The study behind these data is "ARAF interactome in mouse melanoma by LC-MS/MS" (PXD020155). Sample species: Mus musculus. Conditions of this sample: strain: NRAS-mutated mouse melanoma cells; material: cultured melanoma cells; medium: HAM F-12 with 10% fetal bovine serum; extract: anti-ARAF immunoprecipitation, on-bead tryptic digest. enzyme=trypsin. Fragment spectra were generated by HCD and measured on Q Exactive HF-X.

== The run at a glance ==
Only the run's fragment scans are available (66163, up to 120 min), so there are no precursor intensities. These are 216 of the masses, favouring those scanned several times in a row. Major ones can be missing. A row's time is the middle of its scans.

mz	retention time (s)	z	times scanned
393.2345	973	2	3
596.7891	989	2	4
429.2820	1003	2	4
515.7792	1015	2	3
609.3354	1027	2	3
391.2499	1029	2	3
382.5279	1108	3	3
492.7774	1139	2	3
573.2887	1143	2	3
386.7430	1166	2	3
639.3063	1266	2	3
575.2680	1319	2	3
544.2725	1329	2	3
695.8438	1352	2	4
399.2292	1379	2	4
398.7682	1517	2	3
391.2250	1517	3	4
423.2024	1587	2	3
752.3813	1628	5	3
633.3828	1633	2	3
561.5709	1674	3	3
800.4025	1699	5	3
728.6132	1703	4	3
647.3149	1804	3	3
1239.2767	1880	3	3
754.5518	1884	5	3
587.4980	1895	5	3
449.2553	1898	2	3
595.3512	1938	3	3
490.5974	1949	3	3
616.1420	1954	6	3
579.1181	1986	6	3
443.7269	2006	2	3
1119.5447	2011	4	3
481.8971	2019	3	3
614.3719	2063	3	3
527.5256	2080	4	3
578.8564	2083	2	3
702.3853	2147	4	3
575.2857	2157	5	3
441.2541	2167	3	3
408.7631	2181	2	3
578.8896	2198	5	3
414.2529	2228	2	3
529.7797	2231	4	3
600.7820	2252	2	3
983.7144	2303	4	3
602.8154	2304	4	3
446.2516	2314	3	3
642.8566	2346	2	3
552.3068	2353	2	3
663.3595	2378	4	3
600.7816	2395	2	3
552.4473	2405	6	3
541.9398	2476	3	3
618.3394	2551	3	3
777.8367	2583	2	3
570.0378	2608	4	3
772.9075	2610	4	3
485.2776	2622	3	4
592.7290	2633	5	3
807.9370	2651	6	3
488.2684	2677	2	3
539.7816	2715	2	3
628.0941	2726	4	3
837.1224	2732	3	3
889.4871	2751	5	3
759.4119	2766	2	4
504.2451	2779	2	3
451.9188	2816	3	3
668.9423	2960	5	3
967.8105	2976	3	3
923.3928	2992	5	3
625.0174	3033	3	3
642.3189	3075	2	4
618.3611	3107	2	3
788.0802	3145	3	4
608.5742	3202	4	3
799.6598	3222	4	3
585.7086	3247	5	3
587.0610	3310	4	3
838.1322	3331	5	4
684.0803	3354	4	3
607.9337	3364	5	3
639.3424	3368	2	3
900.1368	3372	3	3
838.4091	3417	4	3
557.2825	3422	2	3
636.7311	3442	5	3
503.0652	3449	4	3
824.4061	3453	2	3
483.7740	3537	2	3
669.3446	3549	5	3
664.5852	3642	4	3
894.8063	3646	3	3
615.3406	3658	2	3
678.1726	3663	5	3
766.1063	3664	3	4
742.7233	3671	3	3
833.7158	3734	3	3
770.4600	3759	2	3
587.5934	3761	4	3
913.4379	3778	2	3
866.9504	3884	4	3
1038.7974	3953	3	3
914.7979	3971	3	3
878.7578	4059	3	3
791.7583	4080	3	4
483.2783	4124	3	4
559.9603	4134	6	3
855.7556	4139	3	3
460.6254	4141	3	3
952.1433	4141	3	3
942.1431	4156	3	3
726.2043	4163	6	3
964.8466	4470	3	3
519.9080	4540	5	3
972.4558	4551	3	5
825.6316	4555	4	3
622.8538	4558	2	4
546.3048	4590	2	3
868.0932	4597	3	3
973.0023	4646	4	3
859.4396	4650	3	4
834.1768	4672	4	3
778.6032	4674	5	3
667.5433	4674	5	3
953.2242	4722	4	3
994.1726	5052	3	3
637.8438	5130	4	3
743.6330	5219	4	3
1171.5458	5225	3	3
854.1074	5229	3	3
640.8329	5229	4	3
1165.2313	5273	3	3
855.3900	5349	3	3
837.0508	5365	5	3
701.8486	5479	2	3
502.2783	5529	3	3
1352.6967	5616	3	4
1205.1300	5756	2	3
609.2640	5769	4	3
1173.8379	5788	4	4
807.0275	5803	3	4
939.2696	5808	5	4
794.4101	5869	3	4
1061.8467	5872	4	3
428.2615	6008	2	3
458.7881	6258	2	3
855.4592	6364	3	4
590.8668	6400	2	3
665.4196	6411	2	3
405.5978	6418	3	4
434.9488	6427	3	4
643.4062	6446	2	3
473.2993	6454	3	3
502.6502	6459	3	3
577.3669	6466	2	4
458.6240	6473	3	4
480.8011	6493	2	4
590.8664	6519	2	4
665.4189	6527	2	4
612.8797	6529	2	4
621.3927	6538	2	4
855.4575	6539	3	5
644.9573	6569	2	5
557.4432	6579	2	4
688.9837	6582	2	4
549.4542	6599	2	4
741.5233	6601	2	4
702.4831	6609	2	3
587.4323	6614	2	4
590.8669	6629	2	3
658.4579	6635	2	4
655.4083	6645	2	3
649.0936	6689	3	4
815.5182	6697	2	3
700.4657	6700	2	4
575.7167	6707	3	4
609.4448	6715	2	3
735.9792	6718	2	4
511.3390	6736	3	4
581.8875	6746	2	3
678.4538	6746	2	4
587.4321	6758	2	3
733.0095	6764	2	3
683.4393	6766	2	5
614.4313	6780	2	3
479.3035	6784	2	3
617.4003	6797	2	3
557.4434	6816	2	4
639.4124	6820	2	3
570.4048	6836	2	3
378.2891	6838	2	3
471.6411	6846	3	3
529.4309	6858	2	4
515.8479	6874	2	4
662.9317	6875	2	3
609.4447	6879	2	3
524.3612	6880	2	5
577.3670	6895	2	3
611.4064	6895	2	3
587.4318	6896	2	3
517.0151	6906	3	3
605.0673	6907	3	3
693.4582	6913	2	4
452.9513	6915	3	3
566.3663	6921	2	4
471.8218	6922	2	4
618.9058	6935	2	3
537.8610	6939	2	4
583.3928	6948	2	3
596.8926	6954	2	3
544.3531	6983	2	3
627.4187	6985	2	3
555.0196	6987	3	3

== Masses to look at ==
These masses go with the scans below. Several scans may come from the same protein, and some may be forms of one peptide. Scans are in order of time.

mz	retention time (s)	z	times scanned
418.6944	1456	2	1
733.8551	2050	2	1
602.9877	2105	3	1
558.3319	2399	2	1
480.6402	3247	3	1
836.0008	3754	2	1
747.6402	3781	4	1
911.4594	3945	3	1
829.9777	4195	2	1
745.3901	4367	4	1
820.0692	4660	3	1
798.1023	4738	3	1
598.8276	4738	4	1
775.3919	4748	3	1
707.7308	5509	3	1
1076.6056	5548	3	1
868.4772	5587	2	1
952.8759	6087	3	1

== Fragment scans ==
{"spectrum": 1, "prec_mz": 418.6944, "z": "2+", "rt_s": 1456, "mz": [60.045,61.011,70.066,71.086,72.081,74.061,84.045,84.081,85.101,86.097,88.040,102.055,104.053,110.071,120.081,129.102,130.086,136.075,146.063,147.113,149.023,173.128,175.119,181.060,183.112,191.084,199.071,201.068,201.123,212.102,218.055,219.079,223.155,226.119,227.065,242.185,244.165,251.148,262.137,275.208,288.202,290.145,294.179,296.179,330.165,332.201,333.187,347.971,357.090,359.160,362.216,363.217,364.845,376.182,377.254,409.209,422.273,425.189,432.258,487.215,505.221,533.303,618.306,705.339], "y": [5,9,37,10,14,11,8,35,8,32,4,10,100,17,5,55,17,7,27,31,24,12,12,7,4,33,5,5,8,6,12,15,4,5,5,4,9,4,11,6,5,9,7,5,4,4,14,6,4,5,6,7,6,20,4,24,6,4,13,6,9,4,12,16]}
Best candidate: MSLENDK
Probability correct: 99%
Other candidates: n/a
Source protein: ATP-dependent RNA helicase DHX29 (Dhx29, Q6PGC1)
What each peak is: 104.053 -> Imm-M; 129.102 -> y1-H2O; 84.081 -> Imm-K-NH3; 191.084 -> a2; 86.097 -> Imm-L/I; 147.113 -> y1; 376.182 -> y3; 130.086 -> y1-NH3; 705.339 -> y6; 219.079 -> b2; 618.306 -> y5; 262.137 -> y2; 102.055 -> Imm-E; 505.221 -> y4; 84.045 -> Imm-E-H2O; 487.215 -> y4-H2O; 60.045 -> Imm-S; 359.160 -> y3-NH3; 201.068 -> b2-H2O; 88.040 -> Imm-D; 330.165 -> int SLE

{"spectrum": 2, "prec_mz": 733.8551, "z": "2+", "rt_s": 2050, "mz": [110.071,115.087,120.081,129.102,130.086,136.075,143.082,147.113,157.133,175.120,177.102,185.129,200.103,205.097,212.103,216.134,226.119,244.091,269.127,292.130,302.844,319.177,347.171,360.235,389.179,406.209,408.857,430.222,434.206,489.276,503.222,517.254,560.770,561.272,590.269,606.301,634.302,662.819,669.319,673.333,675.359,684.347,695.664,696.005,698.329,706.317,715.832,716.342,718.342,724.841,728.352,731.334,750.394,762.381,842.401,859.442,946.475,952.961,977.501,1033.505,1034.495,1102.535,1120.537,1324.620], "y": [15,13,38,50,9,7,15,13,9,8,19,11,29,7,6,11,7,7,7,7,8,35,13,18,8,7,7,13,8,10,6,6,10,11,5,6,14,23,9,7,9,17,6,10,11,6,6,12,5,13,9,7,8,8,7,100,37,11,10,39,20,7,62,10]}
Best candidate: AAGFSSSPSWEGRK
Probability correct: 99%
Other candidates: n/a
Source protein: ATP-dependent RNA helicase DHX29 (Dhx29, Q6PGC1)
What each peak is: 859.442 -> y7; 1120.537 -> y10; 129.102 -> y1-H2O; 1033.505 -> y9; 120.081 -> Imm-F; 946.475 -> y8; 319.177 -> a4; 200.103 -> b3; 662.819 -> y12^2; 177.102 -> int GF-CO; 360.235 -> y3; 143.082 -> b2; 634.302 -> y11^2; 724.841 -> p-H2O^2; 147.113 -> y1; 115.087 -> a2; 430.222 -> y7^2; 347.171 -> b4; 561.272 -> y10^2 iso1; 698.329 -> y13^2; 489.276 -> y4; 1324.620 -> y12; 560.770 -> y10^2; 675.359 -> y5; 130.086 -> y1-NH3; 434.206 -> b5; 762.381 -> y6; 292.130 -> int GFS; 205.097 -> int GF; 406.209 -> a5; 842.401 -> y7-NH3; 1102.535 -> y10-H2O; 517.254 -> y9^2; 503.222 -> b6-H2O

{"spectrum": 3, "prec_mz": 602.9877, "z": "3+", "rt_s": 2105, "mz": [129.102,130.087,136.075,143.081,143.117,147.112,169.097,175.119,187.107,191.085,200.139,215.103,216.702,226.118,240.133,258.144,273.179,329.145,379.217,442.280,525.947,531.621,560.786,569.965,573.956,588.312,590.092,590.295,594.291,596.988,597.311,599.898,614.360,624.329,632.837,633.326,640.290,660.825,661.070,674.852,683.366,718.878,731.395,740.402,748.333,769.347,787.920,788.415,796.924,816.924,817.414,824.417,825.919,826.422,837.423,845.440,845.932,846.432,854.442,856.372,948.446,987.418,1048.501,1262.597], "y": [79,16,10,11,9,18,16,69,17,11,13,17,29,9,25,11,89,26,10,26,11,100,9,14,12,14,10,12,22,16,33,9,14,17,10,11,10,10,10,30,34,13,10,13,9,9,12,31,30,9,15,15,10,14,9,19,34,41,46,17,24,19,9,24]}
Best candidate: VDNLTYRTSPDTLRR
Probability correct: 99%
Other candidates: n/a
Source protein: Serine/arginine-rich splicing factor 2 (Srsf2, Q62093)
What each peak is: 531.621 -> y13^3; 273.179 -> y4^2; 175.119 -> y1; 854.442 -> y14^2; 846.432 -> y14-NH3^2 iso1; 845.932 -> y14-NH3^2; 683.366 -> y11^2; 597.311 -> p-NH3^3; 788.415 -> y13-NH3^2; 674.852 -> y11-NH3^2; 796.924 -> y13^2; 329.145 -> b3; 1262.597 -> b11; 845.440 -> y14-H2O^2; 215.103 -> b2; 624.329 -> y10-NH3^2; 187.107 -> a2; 596.988 -> p-H2O^3; 569.965 -> y14^3; 740.402 -> y6-NH3; 787.920 -> y13-H2O^2; 632.837 -> y10^2; 731.395 -> y12-NH3^2; 379.217 -> y6^2; 136.075 -> Imm-Y; 816.924 -> b14^2

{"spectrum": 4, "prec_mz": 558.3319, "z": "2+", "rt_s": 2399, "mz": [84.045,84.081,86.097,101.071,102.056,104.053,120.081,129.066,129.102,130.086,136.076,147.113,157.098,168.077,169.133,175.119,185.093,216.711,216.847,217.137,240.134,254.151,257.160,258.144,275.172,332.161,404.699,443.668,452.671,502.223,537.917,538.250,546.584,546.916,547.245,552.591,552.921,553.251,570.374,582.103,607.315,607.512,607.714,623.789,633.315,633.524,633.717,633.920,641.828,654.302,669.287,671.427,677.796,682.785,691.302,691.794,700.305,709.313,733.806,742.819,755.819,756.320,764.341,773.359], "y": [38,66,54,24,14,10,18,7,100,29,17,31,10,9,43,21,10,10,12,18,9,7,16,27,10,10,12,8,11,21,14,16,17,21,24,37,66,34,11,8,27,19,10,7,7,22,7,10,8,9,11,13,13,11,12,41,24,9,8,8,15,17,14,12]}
Best candidate: SPFITPIGRK
Probability correct: 65%
Other candidates: n/a
Source protein: ATP-dependent RNA helicase DHX29 (Dhx29, Q6PGC1), if the peptide is right
What each peak is: 129.102 -> y1-H2O; 84.081 -> Imm-K-NH3; 86.097 -> Imm-L/I; 147.113 -> y1; 130.086 -> y1-NH3; 120.081 -> Imm-F; 671.427 -> y6; 570.374 -> y5; 332.161 -> b3; 185.093 -> b2; 157.098 -> a2

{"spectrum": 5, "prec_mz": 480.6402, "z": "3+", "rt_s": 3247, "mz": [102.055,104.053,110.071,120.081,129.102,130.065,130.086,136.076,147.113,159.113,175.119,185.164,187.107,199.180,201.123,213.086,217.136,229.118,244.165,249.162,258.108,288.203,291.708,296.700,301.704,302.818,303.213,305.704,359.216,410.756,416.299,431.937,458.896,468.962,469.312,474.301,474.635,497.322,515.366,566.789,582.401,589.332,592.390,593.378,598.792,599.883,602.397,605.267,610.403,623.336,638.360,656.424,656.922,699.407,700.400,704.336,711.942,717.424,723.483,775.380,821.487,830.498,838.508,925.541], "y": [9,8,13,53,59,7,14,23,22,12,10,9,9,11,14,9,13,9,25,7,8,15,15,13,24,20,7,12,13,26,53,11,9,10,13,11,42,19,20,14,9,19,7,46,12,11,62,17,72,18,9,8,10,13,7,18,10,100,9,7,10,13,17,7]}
Best candidate: QLRVLIDSVLRK
Probability correct: 99%
Other candidates: n/a
Source protein: ATP-dependent RNA helicase DHX29 (Dhx29, Q6PGC1)
What each peak is: 717.424 -> y6; 610.403 -> b5; 602.397 -> y5; 129.102 -> y1-H2O; 416.299 -> y3; 593.378 -> b5-NH3; 474.635 -> p-H2O^3; 410.756 -> b7-H2O^2; 301.704 -> y5^2; 147.113 -> y1; 515.366 -> y4; 497.322 -> b4; 838.508 -> b7; 201.123 -> int ID-CO; 130.086 -> y1-NH3; 296.700 -> b5-H2O^2; 699.407 -> y6-H2O; 830.498 -> y7; 359.216 -> y6^2; 159.113 -> int SV-CO; 305.704 -> b5^2; 599.883 -> y10^2; 821.487 -> b7-NH3; 656.922 -> y11^2 iso1; 187.107 -> int SV; 723.483 -> b6; 229.118 -> int ID; 656.424 -> y11^2; 303.213 -> y2; 925.541 -> b8; 700.400 -> y6-NH3; 249.162 -> b4^2; 592.390 -> b5-H2O

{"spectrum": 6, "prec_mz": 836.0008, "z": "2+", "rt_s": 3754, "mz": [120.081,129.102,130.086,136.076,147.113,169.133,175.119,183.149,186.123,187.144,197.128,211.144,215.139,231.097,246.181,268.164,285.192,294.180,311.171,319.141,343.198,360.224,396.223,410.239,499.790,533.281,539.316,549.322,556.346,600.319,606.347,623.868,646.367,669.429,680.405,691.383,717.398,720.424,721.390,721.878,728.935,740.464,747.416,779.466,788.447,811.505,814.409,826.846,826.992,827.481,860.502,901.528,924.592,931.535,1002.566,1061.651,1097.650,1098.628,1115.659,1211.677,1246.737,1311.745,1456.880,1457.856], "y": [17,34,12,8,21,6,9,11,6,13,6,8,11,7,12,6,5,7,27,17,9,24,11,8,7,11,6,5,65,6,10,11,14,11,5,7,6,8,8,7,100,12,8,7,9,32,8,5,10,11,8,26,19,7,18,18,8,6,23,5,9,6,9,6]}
Best candidate: LTPLGQHLAALPVNVK
Probability correct: 99%
Other candidates: n/a
Source protein: ATP-dependent RNA helicase DHX29 (Dhx29, Q6PGC1)
What each peak is: 728.935 -> y14^2; 556.346 -> y5; 129.102 -> y1-H2O; 811.505 -> y8; 311.171 -> int PVN; 360.224 -> y3; 1115.659 -> b11; 147.113 -> y1; 924.592 -> y9; 1002.566 -> b10; 1061.651 -> y10; 646.367 -> int PLGQHL; 187.144 -> a2; 246.181 -> y2; 130.086 -> y1-NH3; 740.464 -> y7; 183.149 -> int PL-CO; 669.429 -> y6; 623.868 -> y12^2; 533.281 -> int PLGQH; 827.481 -> p-NH3^2; 215.139 -> b2; 396.223 -> int PLGQ; 826.992 -> p-H2O^2; 1456.880 -> y14; 1246.737 -> y12; 343.198 -> y3-NH3; 1097.650 -> b11-H2O; 410.239 -> int PVNV; 747.416 -> b7; 720.424 -> y14-NH3^2; 860.502 -> b8; 211.144 -> int PL; 779.466 -> y15^2; 931.535 -> b9; 294.180 -> b3-H2O; 268.164 -> int PLG; 539.316 -> y5-NH3; 1098.628 -> b11-NH3; 197.128 -> b2-H2O; 680.405 -> y13^2; 549.322 -> b11-H2O^2

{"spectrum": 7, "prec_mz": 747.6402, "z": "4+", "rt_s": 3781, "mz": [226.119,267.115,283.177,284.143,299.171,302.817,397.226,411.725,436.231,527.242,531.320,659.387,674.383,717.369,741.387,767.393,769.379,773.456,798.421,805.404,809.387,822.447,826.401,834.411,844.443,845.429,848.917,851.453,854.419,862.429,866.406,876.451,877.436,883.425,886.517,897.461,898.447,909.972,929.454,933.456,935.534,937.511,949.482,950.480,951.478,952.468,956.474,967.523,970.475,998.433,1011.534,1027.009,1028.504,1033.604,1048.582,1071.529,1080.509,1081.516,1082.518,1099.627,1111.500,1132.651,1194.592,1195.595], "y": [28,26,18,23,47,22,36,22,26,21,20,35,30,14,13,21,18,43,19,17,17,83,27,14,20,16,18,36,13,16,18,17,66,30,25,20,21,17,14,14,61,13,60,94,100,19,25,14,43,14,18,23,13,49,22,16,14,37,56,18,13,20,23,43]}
Best candidate: AQVHPSSVNRDLQTYGWLLYQEKVR
Probability correct: 90%
Other candidates: n/a
Source protein: ATP-dependent RNA helicase DHX29 (Dhx29, Q6PGC1)
What each peak is: 822.447 -> y6; 877.436 -> b16^2; 935.534 -> y7; 299.171 -> b3; 970.475 -> b17^2; 851.453 -> y21^3; 659.387 -> y5; 436.231 -> b4; 1027.009 -> b18^2; 411.725 -> y6^2; 767.393 -> b14^2; 531.320 -> y4; 848.917 -> b15^2

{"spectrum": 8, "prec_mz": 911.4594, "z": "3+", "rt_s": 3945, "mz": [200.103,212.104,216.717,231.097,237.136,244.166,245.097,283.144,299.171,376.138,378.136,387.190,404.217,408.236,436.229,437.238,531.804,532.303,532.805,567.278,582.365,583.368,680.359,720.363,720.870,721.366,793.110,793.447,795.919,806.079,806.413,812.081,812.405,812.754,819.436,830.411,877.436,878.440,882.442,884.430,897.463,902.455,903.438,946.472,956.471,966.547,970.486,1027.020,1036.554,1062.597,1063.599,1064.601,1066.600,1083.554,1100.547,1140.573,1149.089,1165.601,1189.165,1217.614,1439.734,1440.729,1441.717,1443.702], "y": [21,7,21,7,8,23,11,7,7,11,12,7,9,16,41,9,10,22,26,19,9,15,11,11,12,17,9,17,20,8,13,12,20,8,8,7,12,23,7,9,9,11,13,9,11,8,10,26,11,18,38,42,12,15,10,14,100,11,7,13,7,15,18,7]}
Against scan 7, the neutral mass is about 255.18 Da lighter. The peaks in common include scan 7's b3, b4, b16^2, b17^2 and b18^2. Moved by the same mass: scan 7's y5 to 404.217 (y3 here), y6 to 567.278 (y4 here), y7 to 680.359 (y5 here).
Best candidate: AQVHPSSVNRDLQTYGWLLYQEK
Probability correct: 90%
Other candidates: n/a
Source protein: ATP-dependent RNA helicase DHX29 (Dhx29, Q6PGC1)
What each peak is: 1149.089 -> y19^2; 436.229 -> b4; 1027.020 -> b18^2; 200.103 -> b2; 567.278 -> y4; 793.447 -> y6; 408.236 -> a4; 1083.554 -> b19^2; 1140.573 -> y19-NH3^2; 903.438 -> b9-NH3; 806.413 -> b8; 1217.614 -> y20^2; 812.081 -> y20^3; 877.436 -> b16^2; 680.359 -> y5; 1036.554 -> y8; 902.455 -> b9-H2O; 1100.547 -> y18^2; 970.486 -> b17^2; 404.217 -> y3; 299.171 -> b3; 387.190 -> y3-NH3

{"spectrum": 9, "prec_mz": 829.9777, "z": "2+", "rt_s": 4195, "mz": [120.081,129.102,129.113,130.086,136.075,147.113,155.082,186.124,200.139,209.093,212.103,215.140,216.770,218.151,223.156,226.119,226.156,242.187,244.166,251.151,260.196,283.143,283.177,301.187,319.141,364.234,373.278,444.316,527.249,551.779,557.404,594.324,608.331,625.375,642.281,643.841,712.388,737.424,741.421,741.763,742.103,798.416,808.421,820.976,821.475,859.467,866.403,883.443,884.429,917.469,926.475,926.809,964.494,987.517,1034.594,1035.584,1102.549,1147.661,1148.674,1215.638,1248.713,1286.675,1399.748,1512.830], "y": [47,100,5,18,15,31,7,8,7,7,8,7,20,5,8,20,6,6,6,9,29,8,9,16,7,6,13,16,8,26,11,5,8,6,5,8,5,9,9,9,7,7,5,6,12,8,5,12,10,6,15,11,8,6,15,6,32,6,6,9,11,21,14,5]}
Best candidate: KGPQTLSFQDIALLK
Probability correct: 99%
Other candidates: n/a
Source protein: ATP-dependent RNA helicase DHX29 (Dhx29, Q6PGC1)
What each peak is: 129.102 -> y1-H2O; 120.081 -> Imm-F; 1102.549 -> b10; 147.113 -> y1; 260.196 -> y2; 551.779 -> b10^2; 1286.675 -> b12; 226.119 -> int PQ; 130.086 -> y1-NH3; 444.316 -> y4; 1034.594 -> y9; 1399.748 -> b13; 373.278 -> y3; 821.475 -> p-NH3^2; 557.404 -> y5; 1248.713 -> y11; 283.177 -> b3; 737.424 -> y13^2; 1215.638 -> b11; 608.331 -> b11^2; 859.467 -> b8; 186.124 -> b2; 643.841 -> b12^2; 215.140 -> int TL; 155.082 -> int GP; 820.976 -> p-H2O^2; 242.187 -> y2-H2O; 987.517 -> b9; 625.375 -> b6; 1147.661 -> y10; 712.388 -> b7; 1512.830 -> b14

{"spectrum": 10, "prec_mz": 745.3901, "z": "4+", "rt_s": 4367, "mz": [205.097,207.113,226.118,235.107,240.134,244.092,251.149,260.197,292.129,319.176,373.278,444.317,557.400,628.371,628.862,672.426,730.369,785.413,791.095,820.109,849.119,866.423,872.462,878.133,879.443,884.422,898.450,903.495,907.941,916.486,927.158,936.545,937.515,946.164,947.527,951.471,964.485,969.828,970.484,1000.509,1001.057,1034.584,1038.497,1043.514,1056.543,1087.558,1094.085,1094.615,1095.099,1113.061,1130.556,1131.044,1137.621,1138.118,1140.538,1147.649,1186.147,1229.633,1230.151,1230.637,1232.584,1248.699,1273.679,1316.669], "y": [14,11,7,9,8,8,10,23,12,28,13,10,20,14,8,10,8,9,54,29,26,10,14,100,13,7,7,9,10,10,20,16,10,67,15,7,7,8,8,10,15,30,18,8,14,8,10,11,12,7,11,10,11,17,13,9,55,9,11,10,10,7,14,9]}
Against scan 9, this peptide measures about 1319.59 Da heavier. Shared peaks include scan 9's y2, y3, y4, y5, y9 and y11.
Best candidate: AAGFSSSPSWEGRKGPQTLSFQDIALLK
Probability correct: 99%
Other candidates: n/a
Source protein: ATP-dependent RNA helicase DHX29 (Dhx29, Q6PGC1)
What each peak is: 878.133 -> y24^3; 946.164 -> y26^3; 1186.147 -> y21^2; 791.095 -> y21^3; 1034.584 -> y9; 820.109 -> y22^3; 849.119 -> y23^3; 260.197 -> y2; 927.158 -> y25^3; 557.400 -> y5; 1138.118 -> y20^2 iso1; 936.545 -> y17^2; 1001.057 -> y18^2; 205.097 -> int GF; 373.278 -> y3; 292.129 -> int GFS; 207.113 -> int FS-CO; 1137.621 -> y20^2; 907.941 -> b18-NH3^2; 444.317 -> y4; 672.426 -> y6; 1094.085 -> y19^2; 235.107 -> int FS; 1316.669 -> y24^2; 244.092 -> int QD; 969.828 -> y27^3; 1248.699 -> y11; 226.118 -> int PQ; 964.485 -> b19-NH3^2

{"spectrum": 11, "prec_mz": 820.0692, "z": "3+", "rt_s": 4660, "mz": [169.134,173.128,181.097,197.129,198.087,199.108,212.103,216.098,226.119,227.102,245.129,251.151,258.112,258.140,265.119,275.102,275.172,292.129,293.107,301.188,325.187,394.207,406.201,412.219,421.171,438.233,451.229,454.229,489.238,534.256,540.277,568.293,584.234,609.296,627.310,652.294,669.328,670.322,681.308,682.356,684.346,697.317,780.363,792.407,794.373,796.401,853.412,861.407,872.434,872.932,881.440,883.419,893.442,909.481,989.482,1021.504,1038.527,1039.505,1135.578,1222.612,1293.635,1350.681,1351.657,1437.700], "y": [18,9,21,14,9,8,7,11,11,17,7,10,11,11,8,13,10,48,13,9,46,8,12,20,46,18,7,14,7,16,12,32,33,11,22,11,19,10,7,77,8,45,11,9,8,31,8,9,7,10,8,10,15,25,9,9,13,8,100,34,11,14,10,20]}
Best candidate: YQEYIPVQSGASPELNPFYQK
Probability correct: 99%
Other candidates: n/a
Source protein: ATP-dependent RNA helicase DHX29 (Dhx29, Q6PGC1)
What each peak is: 1135.578 -> y9; 682.356 -> y5; 292.129 -> b2; 325.187 -> int PVQ; 421.171 -> b3; 697.317 -> b5; 1222.612 -> y10; 584.234 -> b4; 568.293 -> y9^2; 796.401 -> y6; 909.481 -> y7; 412.219 -> int PVQS; 1437.700 -> y13; 669.328 -> a5; 438.233 -> y3; 169.134 -> int PV-CO; 227.102 -> int PE; 534.256 -> int QEYI; 893.442 -> b7; 1350.681 -> y12; 454.229 -> int PELN; 197.129 -> int PV; 275.102 -> b2-NH3; 1038.527 -> y8; 540.277 -> int PVQSGA; 216.098 -> int QS; 1293.635 -> y11; 872.932 -> y16-NH3^2; 275.172 -> y2; 198.087 -> int QS-H2O; 1021.504 -> b8; 794.373 -> b6; 881.440 -> y16^2; 199.108 -> int PE-CO; 212.103 -> int NP; 872.434 -> y16-H2O^2; 245.129 -> int PF

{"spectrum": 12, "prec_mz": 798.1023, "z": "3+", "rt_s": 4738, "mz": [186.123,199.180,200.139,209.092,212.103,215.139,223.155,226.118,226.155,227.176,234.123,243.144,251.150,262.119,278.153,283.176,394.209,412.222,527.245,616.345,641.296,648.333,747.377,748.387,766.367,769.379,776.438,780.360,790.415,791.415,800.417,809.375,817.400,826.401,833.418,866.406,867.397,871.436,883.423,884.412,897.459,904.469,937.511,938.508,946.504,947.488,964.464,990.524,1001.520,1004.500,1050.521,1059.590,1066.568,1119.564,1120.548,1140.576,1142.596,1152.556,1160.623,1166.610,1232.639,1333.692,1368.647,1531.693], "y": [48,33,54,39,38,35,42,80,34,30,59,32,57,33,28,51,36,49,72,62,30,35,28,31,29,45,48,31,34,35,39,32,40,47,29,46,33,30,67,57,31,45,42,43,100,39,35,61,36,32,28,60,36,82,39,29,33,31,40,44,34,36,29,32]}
Best candidate: NFLNRTSLLTLEDVKQELMK
Probability correct: 99%
Other candidates: n/a
Source protein: ATP-dependent RNA helicase DHX29 (Dhx29, Q6PGC1)
What each peak is: 946.504 -> b8; 1119.564 -> y9; 990.524 -> y8; 1059.590 -> b9; 234.123 -> a2; 776.438 -> y6; 1160.623 -> b10; 800.417 -> b14-NH3^2; 1001.520 -> b17^2; 1333.692 -> y11; 648.333 -> y5; 1232.639 -> y10; 262.119 -> b2; 833.418 -> b7; 278.153 -> y2

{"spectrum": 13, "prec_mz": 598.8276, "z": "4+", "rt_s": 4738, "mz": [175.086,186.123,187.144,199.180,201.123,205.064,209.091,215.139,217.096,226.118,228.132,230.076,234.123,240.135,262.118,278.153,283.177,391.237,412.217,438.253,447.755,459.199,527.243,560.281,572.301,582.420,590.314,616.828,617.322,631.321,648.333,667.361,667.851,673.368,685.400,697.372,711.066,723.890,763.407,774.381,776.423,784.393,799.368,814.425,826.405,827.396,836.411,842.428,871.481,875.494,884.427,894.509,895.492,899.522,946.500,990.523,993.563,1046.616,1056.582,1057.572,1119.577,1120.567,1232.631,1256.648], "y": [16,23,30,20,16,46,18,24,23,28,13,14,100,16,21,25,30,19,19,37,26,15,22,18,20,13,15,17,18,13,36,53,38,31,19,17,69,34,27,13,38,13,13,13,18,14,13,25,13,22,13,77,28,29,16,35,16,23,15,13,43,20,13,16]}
Same neutral mass as scan 12, in a different charge state and at about the same time. Shared peaks include that scan's b2, b8, y2, y5, y6, y8, y9 and y10.
Best candidate: NFLNRTSLLTLEDVKQELMK
Probability correct: 99%
Other candidates: n/a
Source protein: ATP-dependent RNA helicase DHX29 (Dhx29, Q6PGC1)
What each peak is: 234.123 -> a2; 711.066 -> y18^3; 667.361 -> y11^2; 1119.577 -> y9; 776.423 -> y6; 438.253 -> y7^2; 648.333 -> y5; 990.523 -> y8; 723.890 -> y12^2; 673.368 -> y17^3; 187.144 -> int LT-CO; 278.153 -> y2; 215.139 -> int LT; 875.494 -> y7; 262.118 -> b2; 572.301 -> b10-NH3^2; 391.237 -> y3; 560.281 -> y9^2; 616.828 -> y10^2; 201.123 -> int SL; 946.500 -> b8; 631.321 -> y5-NH3; 1232.631 -> y10; 228.132 -> int LN; 1057.572 -> y18-NH3^2

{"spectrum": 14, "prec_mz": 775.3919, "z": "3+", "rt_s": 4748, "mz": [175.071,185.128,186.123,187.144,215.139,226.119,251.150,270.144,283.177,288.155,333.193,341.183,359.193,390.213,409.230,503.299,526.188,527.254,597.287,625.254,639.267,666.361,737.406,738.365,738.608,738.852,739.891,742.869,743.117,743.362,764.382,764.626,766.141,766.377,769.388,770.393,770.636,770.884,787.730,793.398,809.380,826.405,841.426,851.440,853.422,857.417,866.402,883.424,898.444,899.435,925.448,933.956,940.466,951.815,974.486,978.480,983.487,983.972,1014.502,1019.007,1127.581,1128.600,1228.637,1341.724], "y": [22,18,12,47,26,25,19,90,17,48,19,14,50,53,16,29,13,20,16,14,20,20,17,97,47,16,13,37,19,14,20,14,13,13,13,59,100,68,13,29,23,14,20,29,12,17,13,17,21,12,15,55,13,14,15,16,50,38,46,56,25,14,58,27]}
Best candidate: SSLAVADSDHLTIYNAYLGWK
Probability correct: 99%
Other candidates: n/a
Source protein: ATP-dependent RNA helicase DHX29 (Dhx29, Q6PGC1)
What each peak is: 270.144 -> b3-H2O; 1228.637 -> y10; 1019.007 -> y18^2; 933.956 -> y16^2; 390.213 -> y3; 983.487 -> y17^2; 359.193 -> b4; 288.155 -> b3; 187.144 -> int LT-CO; 1014.502 -> y8; 503.299 -> y4; 851.440 -> y7; 1341.724 -> y11; 215.139 -> int LT; 1127.581 -> y9; 175.071 -> b2; 898.444 -> y15^2; 666.361 -> y5; 251.150 -> int HL; 333.193 -> y2; 185.128 -> int LA; 737.406 -> y6; 925.448 -> y16-NH3^2; 974.486 -> y17-H2O^2; 341.183 -> b4-H2O; 769.388 -> p-H2O^3; 739.891 -> y12^2

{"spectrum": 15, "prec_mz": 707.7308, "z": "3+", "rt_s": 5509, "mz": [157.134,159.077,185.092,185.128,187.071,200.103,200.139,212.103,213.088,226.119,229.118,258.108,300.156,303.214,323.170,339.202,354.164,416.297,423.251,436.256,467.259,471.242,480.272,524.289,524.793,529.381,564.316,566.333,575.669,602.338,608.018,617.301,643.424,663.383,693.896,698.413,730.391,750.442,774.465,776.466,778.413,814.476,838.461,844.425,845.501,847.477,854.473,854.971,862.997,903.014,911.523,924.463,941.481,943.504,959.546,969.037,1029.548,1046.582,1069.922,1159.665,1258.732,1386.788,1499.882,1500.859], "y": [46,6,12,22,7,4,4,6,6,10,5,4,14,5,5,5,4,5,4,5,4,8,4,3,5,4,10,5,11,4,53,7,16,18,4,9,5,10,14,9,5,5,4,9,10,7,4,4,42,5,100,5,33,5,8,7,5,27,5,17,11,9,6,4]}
Best candidate: ALDPPQLQVISNAMNLLRK
Probability correct: 99%
Other candidates: n/a
Source protein: ATP-dependent RNA helicase DHX29 (Dhx29, Q6PGC1)
What each peak is: 911.523 -> y16^2; 608.018 -> y16^3; 157.134 -> a2; 862.997 -> y15^2; 1046.582 -> y9; 185.128 -> b2; 663.383 -> int PPQLQV; 1159.665 -> y10; 643.424 -> y5; 774.465 -> y6; 300.156 -> b3; 185.092 -> int DP-CO; 1258.732 -> y11; 750.442 -> y13^2; 226.119 -> int PQ; 845.501 -> y7; 564.316 -> int PPQLQ; 1386.788 -> y12; 959.546 -> y8; 969.037 -> y17^2; 213.088 -> int DP; 1499.882 -> y13; 814.476 -> y14^2; 229.118 -> int LD; 323.170 -> int PPQ; 566.333 -> int PQLQV; 303.214 -> y2; 436.256 -> int PPQL; 416.297 -> y3; 903.014 -> y16-NH3^2; 1029.548 -> y9-NH3; 339.202 -> int PQL; 854.971 -> y15-NH3^2 iso1; 529.381 -> y4; 693.896 -> y12^2; 423.251 -> y7^2; 467.259 -> int PQLQ; 854.473 -> y15-NH3^2; 480.272 -> y8^2; 200.139 -> y3-NH3^2

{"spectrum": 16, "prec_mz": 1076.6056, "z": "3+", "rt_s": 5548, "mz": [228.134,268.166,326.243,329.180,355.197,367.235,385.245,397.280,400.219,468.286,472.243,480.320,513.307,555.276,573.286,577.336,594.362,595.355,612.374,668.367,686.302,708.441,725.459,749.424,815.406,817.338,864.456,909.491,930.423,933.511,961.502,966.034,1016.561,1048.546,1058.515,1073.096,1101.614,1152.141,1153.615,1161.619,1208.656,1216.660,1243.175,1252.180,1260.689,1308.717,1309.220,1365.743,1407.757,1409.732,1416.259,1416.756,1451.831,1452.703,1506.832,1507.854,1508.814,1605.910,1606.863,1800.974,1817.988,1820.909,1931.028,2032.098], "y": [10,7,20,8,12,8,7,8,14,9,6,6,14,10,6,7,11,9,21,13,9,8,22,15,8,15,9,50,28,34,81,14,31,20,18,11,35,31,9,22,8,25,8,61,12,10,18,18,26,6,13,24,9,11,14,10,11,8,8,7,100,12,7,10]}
Best candidate: IVLATNIAETGITIPDVVFVIDTGRTKENK
Probability correct: 99%
Other candidates: n/a
Source protein: ATP-dependent RNA helicase DHX29 (Dhx29, Q6PGC1)
What each peak is: 1817.988 -> y16; 1252.180 -> y23^2; 909.491 -> y16^2; 1101.614 -> y20^2; 933.511 -> y8; 1152.141 -> y21^2; 1016.561 -> y18^2; 1407.757 -> y12; 1216.660 -> y22^2; 1416.756 -> y26^2 iso1; 725.459 -> b7; 1161.619 -> y10; 612.374 -> b6; 1048.546 -> y9; 326.243 -> b3; 1309.220 -> y24^2 iso1; 1365.743 -> y25^2; 966.034 -> y17^2; 1506.832 -> y13; 400.219 -> int LATN; 1416.259 -> y26^2; 1260.689 -> y11; 1073.096 -> y19^2; 594.362 -> b6-H2O; 228.134 -> int NI; 1507.854 -> b15; 2032.098 -> y18; 1308.717 -> y24^2; 595.355 -> b6-NH3; 1605.910 -> y14; 708.441 -> b7-NH3; 397.280 -> b4; 329.180 -> int TNI; 1243.175 -> y23-H2O^2; 1800.974 -> y16-NH3; 1931.028 -> y17; 385.245 -> int VLAT; 480.320 -> b5-H2O

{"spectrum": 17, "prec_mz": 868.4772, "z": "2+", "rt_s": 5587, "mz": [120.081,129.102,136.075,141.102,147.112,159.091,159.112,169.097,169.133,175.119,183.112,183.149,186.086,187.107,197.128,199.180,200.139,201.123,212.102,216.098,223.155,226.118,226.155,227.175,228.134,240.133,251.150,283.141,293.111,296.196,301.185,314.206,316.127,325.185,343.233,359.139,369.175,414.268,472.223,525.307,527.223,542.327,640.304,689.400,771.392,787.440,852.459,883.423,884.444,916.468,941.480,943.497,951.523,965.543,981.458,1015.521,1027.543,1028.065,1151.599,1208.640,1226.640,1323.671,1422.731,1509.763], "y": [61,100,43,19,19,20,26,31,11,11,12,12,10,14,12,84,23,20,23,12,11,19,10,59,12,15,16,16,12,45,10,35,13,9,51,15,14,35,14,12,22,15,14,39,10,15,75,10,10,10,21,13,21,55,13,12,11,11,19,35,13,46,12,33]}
Best candidate: LLSVDGWIYFQAPVK
Probability correct: 99%
Other candidates: n/a
Source protein: ATP-dependent RNA helicase DHX29 (Dhx29, Q6PGC1)
What each peak is: 129.102 -> y1-H2O; 199.180 -> a2; 852.459 -> y7; 120.081 -> Imm-F; 227.175 -> b2; 965.543 -> y8; 343.233 -> y3; 1323.671 -> y11; 296.196 -> b3-H2O; 136.075 -> Imm-Y; 689.400 -> y6; 1208.640 -> y10; 414.268 -> y4; 314.206 -> b3; 1509.763 -> y13; 169.097 -> int AP; 159.112 -> int SV-CO; 159.091 -> Imm-W; 201.123 -> int LS; 141.102 -> int AP-CO; 147.112 -> y1; 542.327 -> y5; 187.107 -> int SV; 183.112 -> int LS-H2O; 525.307 -> y5-NH3; 197.128 -> int PV; 1422.731 -> y12; 169.133 -> int PV-CO; 771.392 -> b7

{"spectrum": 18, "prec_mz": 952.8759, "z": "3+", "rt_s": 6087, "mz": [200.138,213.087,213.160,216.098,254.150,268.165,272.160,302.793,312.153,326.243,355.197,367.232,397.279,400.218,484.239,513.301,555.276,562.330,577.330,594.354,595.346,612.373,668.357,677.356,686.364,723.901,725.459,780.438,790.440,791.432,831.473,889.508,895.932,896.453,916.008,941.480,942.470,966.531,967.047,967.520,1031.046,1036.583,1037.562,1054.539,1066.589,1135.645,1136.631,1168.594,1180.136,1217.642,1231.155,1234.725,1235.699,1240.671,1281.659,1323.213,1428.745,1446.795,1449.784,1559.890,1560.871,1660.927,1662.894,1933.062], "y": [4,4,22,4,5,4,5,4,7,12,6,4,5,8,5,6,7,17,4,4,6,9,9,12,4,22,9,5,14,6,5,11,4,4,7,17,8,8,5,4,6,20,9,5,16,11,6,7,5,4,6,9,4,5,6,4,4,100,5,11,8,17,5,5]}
Relative to scan 16, this peptide measures about 371.19 Da lighter. Shared peaks include scan 16's b3, b4, b6 and b7. Shifted by that mass: scan 16's y8 to 562.330 (y5 here), y9 to 677.356 (y6 here), y10 to 790.440 (y7 here), y11 to 889.508 (y8 here), y12 to 1036.583 (y9 here).
Best candidate: IVLATNIAETGITIPDVVFVIDTGRTK
Probability correct: 99%
Other candidates: n/a
Source protein: ATP-dependent RNA helicase DHX29 (Dhx29, Q6PGC1)
What each peak is: 1446.795 -> y13; 723.901 -> y13^2; 213.160 -> b2; 1036.583 -> y9; 1660.927 -> y15; 562.330 -> y5; 1066.589 -> y20^2; 790.440 -> y7; 326.243 -> b3; 677.356 -> y6; 1135.645 -> y10; 889.508 -> y8; 1559.890 -> y14; 725.459 -> b7; 1234.725 -> y11; 612.373 -> b6; 966.531 -> y18^2; 400.218 -> int LATN; 916.008 -> y17^2; 312.153 -> int PDV; 595.346 -> b6-NH3; 1031.046 -> y19^2; 254.150 -> int TGI-H2O; 397.279 -> b4; 1180.136 -> y22^2; 780.438 -> y14^2; 272.160 -> int TGI; 594.354 -> b6-H2O; 213.087 -> int PD; 216.098 -> int TN

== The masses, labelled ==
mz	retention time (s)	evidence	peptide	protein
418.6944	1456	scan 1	MSLENDK	Dhx29
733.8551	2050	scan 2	AAGFSSSPSWEGRK	Dhx29
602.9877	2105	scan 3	VDNLTYRTSPDTLRR	Srsf2
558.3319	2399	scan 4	SPFITPIGRK (uncertain)	Dhx29, if the peptide is right
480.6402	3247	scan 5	QLRVLIDSVLRK	Dhx29
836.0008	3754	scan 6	LTPLGQHLAALPVNVK	Dhx29
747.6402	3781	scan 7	AQVHPSSVNRDLQTYGWLLYQEKVR	Dhx29
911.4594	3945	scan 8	AQVHPSSVNRDLQTYGWLLYQEK	Dhx29
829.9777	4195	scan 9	KGPQTLSFQDIALLK	Dhx29
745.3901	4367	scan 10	AAGFSSSPSWEGRKGPQTLSFQDIALLK	Dhx29
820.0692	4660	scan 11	YQEYIPVQSGASPELNPFYQK	Dhx29
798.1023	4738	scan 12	NFLNRTSLLTLEDVKQELMK	Dhx29
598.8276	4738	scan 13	NFLNRTSLLTLEDVKQELMK	Dhx29
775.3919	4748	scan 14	SSLAVADSDHLTIYNAYLGWK	Dhx29
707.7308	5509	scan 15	ALDPPQLQVISNAMNLLRK	Dhx29
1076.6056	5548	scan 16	IVLATNIAETGITIPDVVFVIDTGRTKENK	Dhx29
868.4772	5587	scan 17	LLSVDGWIYFQAPVK	Dhx29
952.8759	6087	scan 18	IVLATNIAETGITIPDVVFVIDTGRTK	Dhx29

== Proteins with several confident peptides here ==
- Scans 1, 2, 5, 6, 7, 8, 9, 10, 11, 12, 13, 14, 15, 16, 17 and 18: 15 peptides of ATP-dependent RNA helicase DHX29 (Dhx29, Q6PGC1). These scans cover residues 807-827, 925-954, 1036-1054, 1065-1080, 1125-1145, 1163-1182, 1186-1213, 1250-1274, 1306-1320, 1327-1338 and 1345-1351 of its 1365 residues. Scan 4 may belong here too.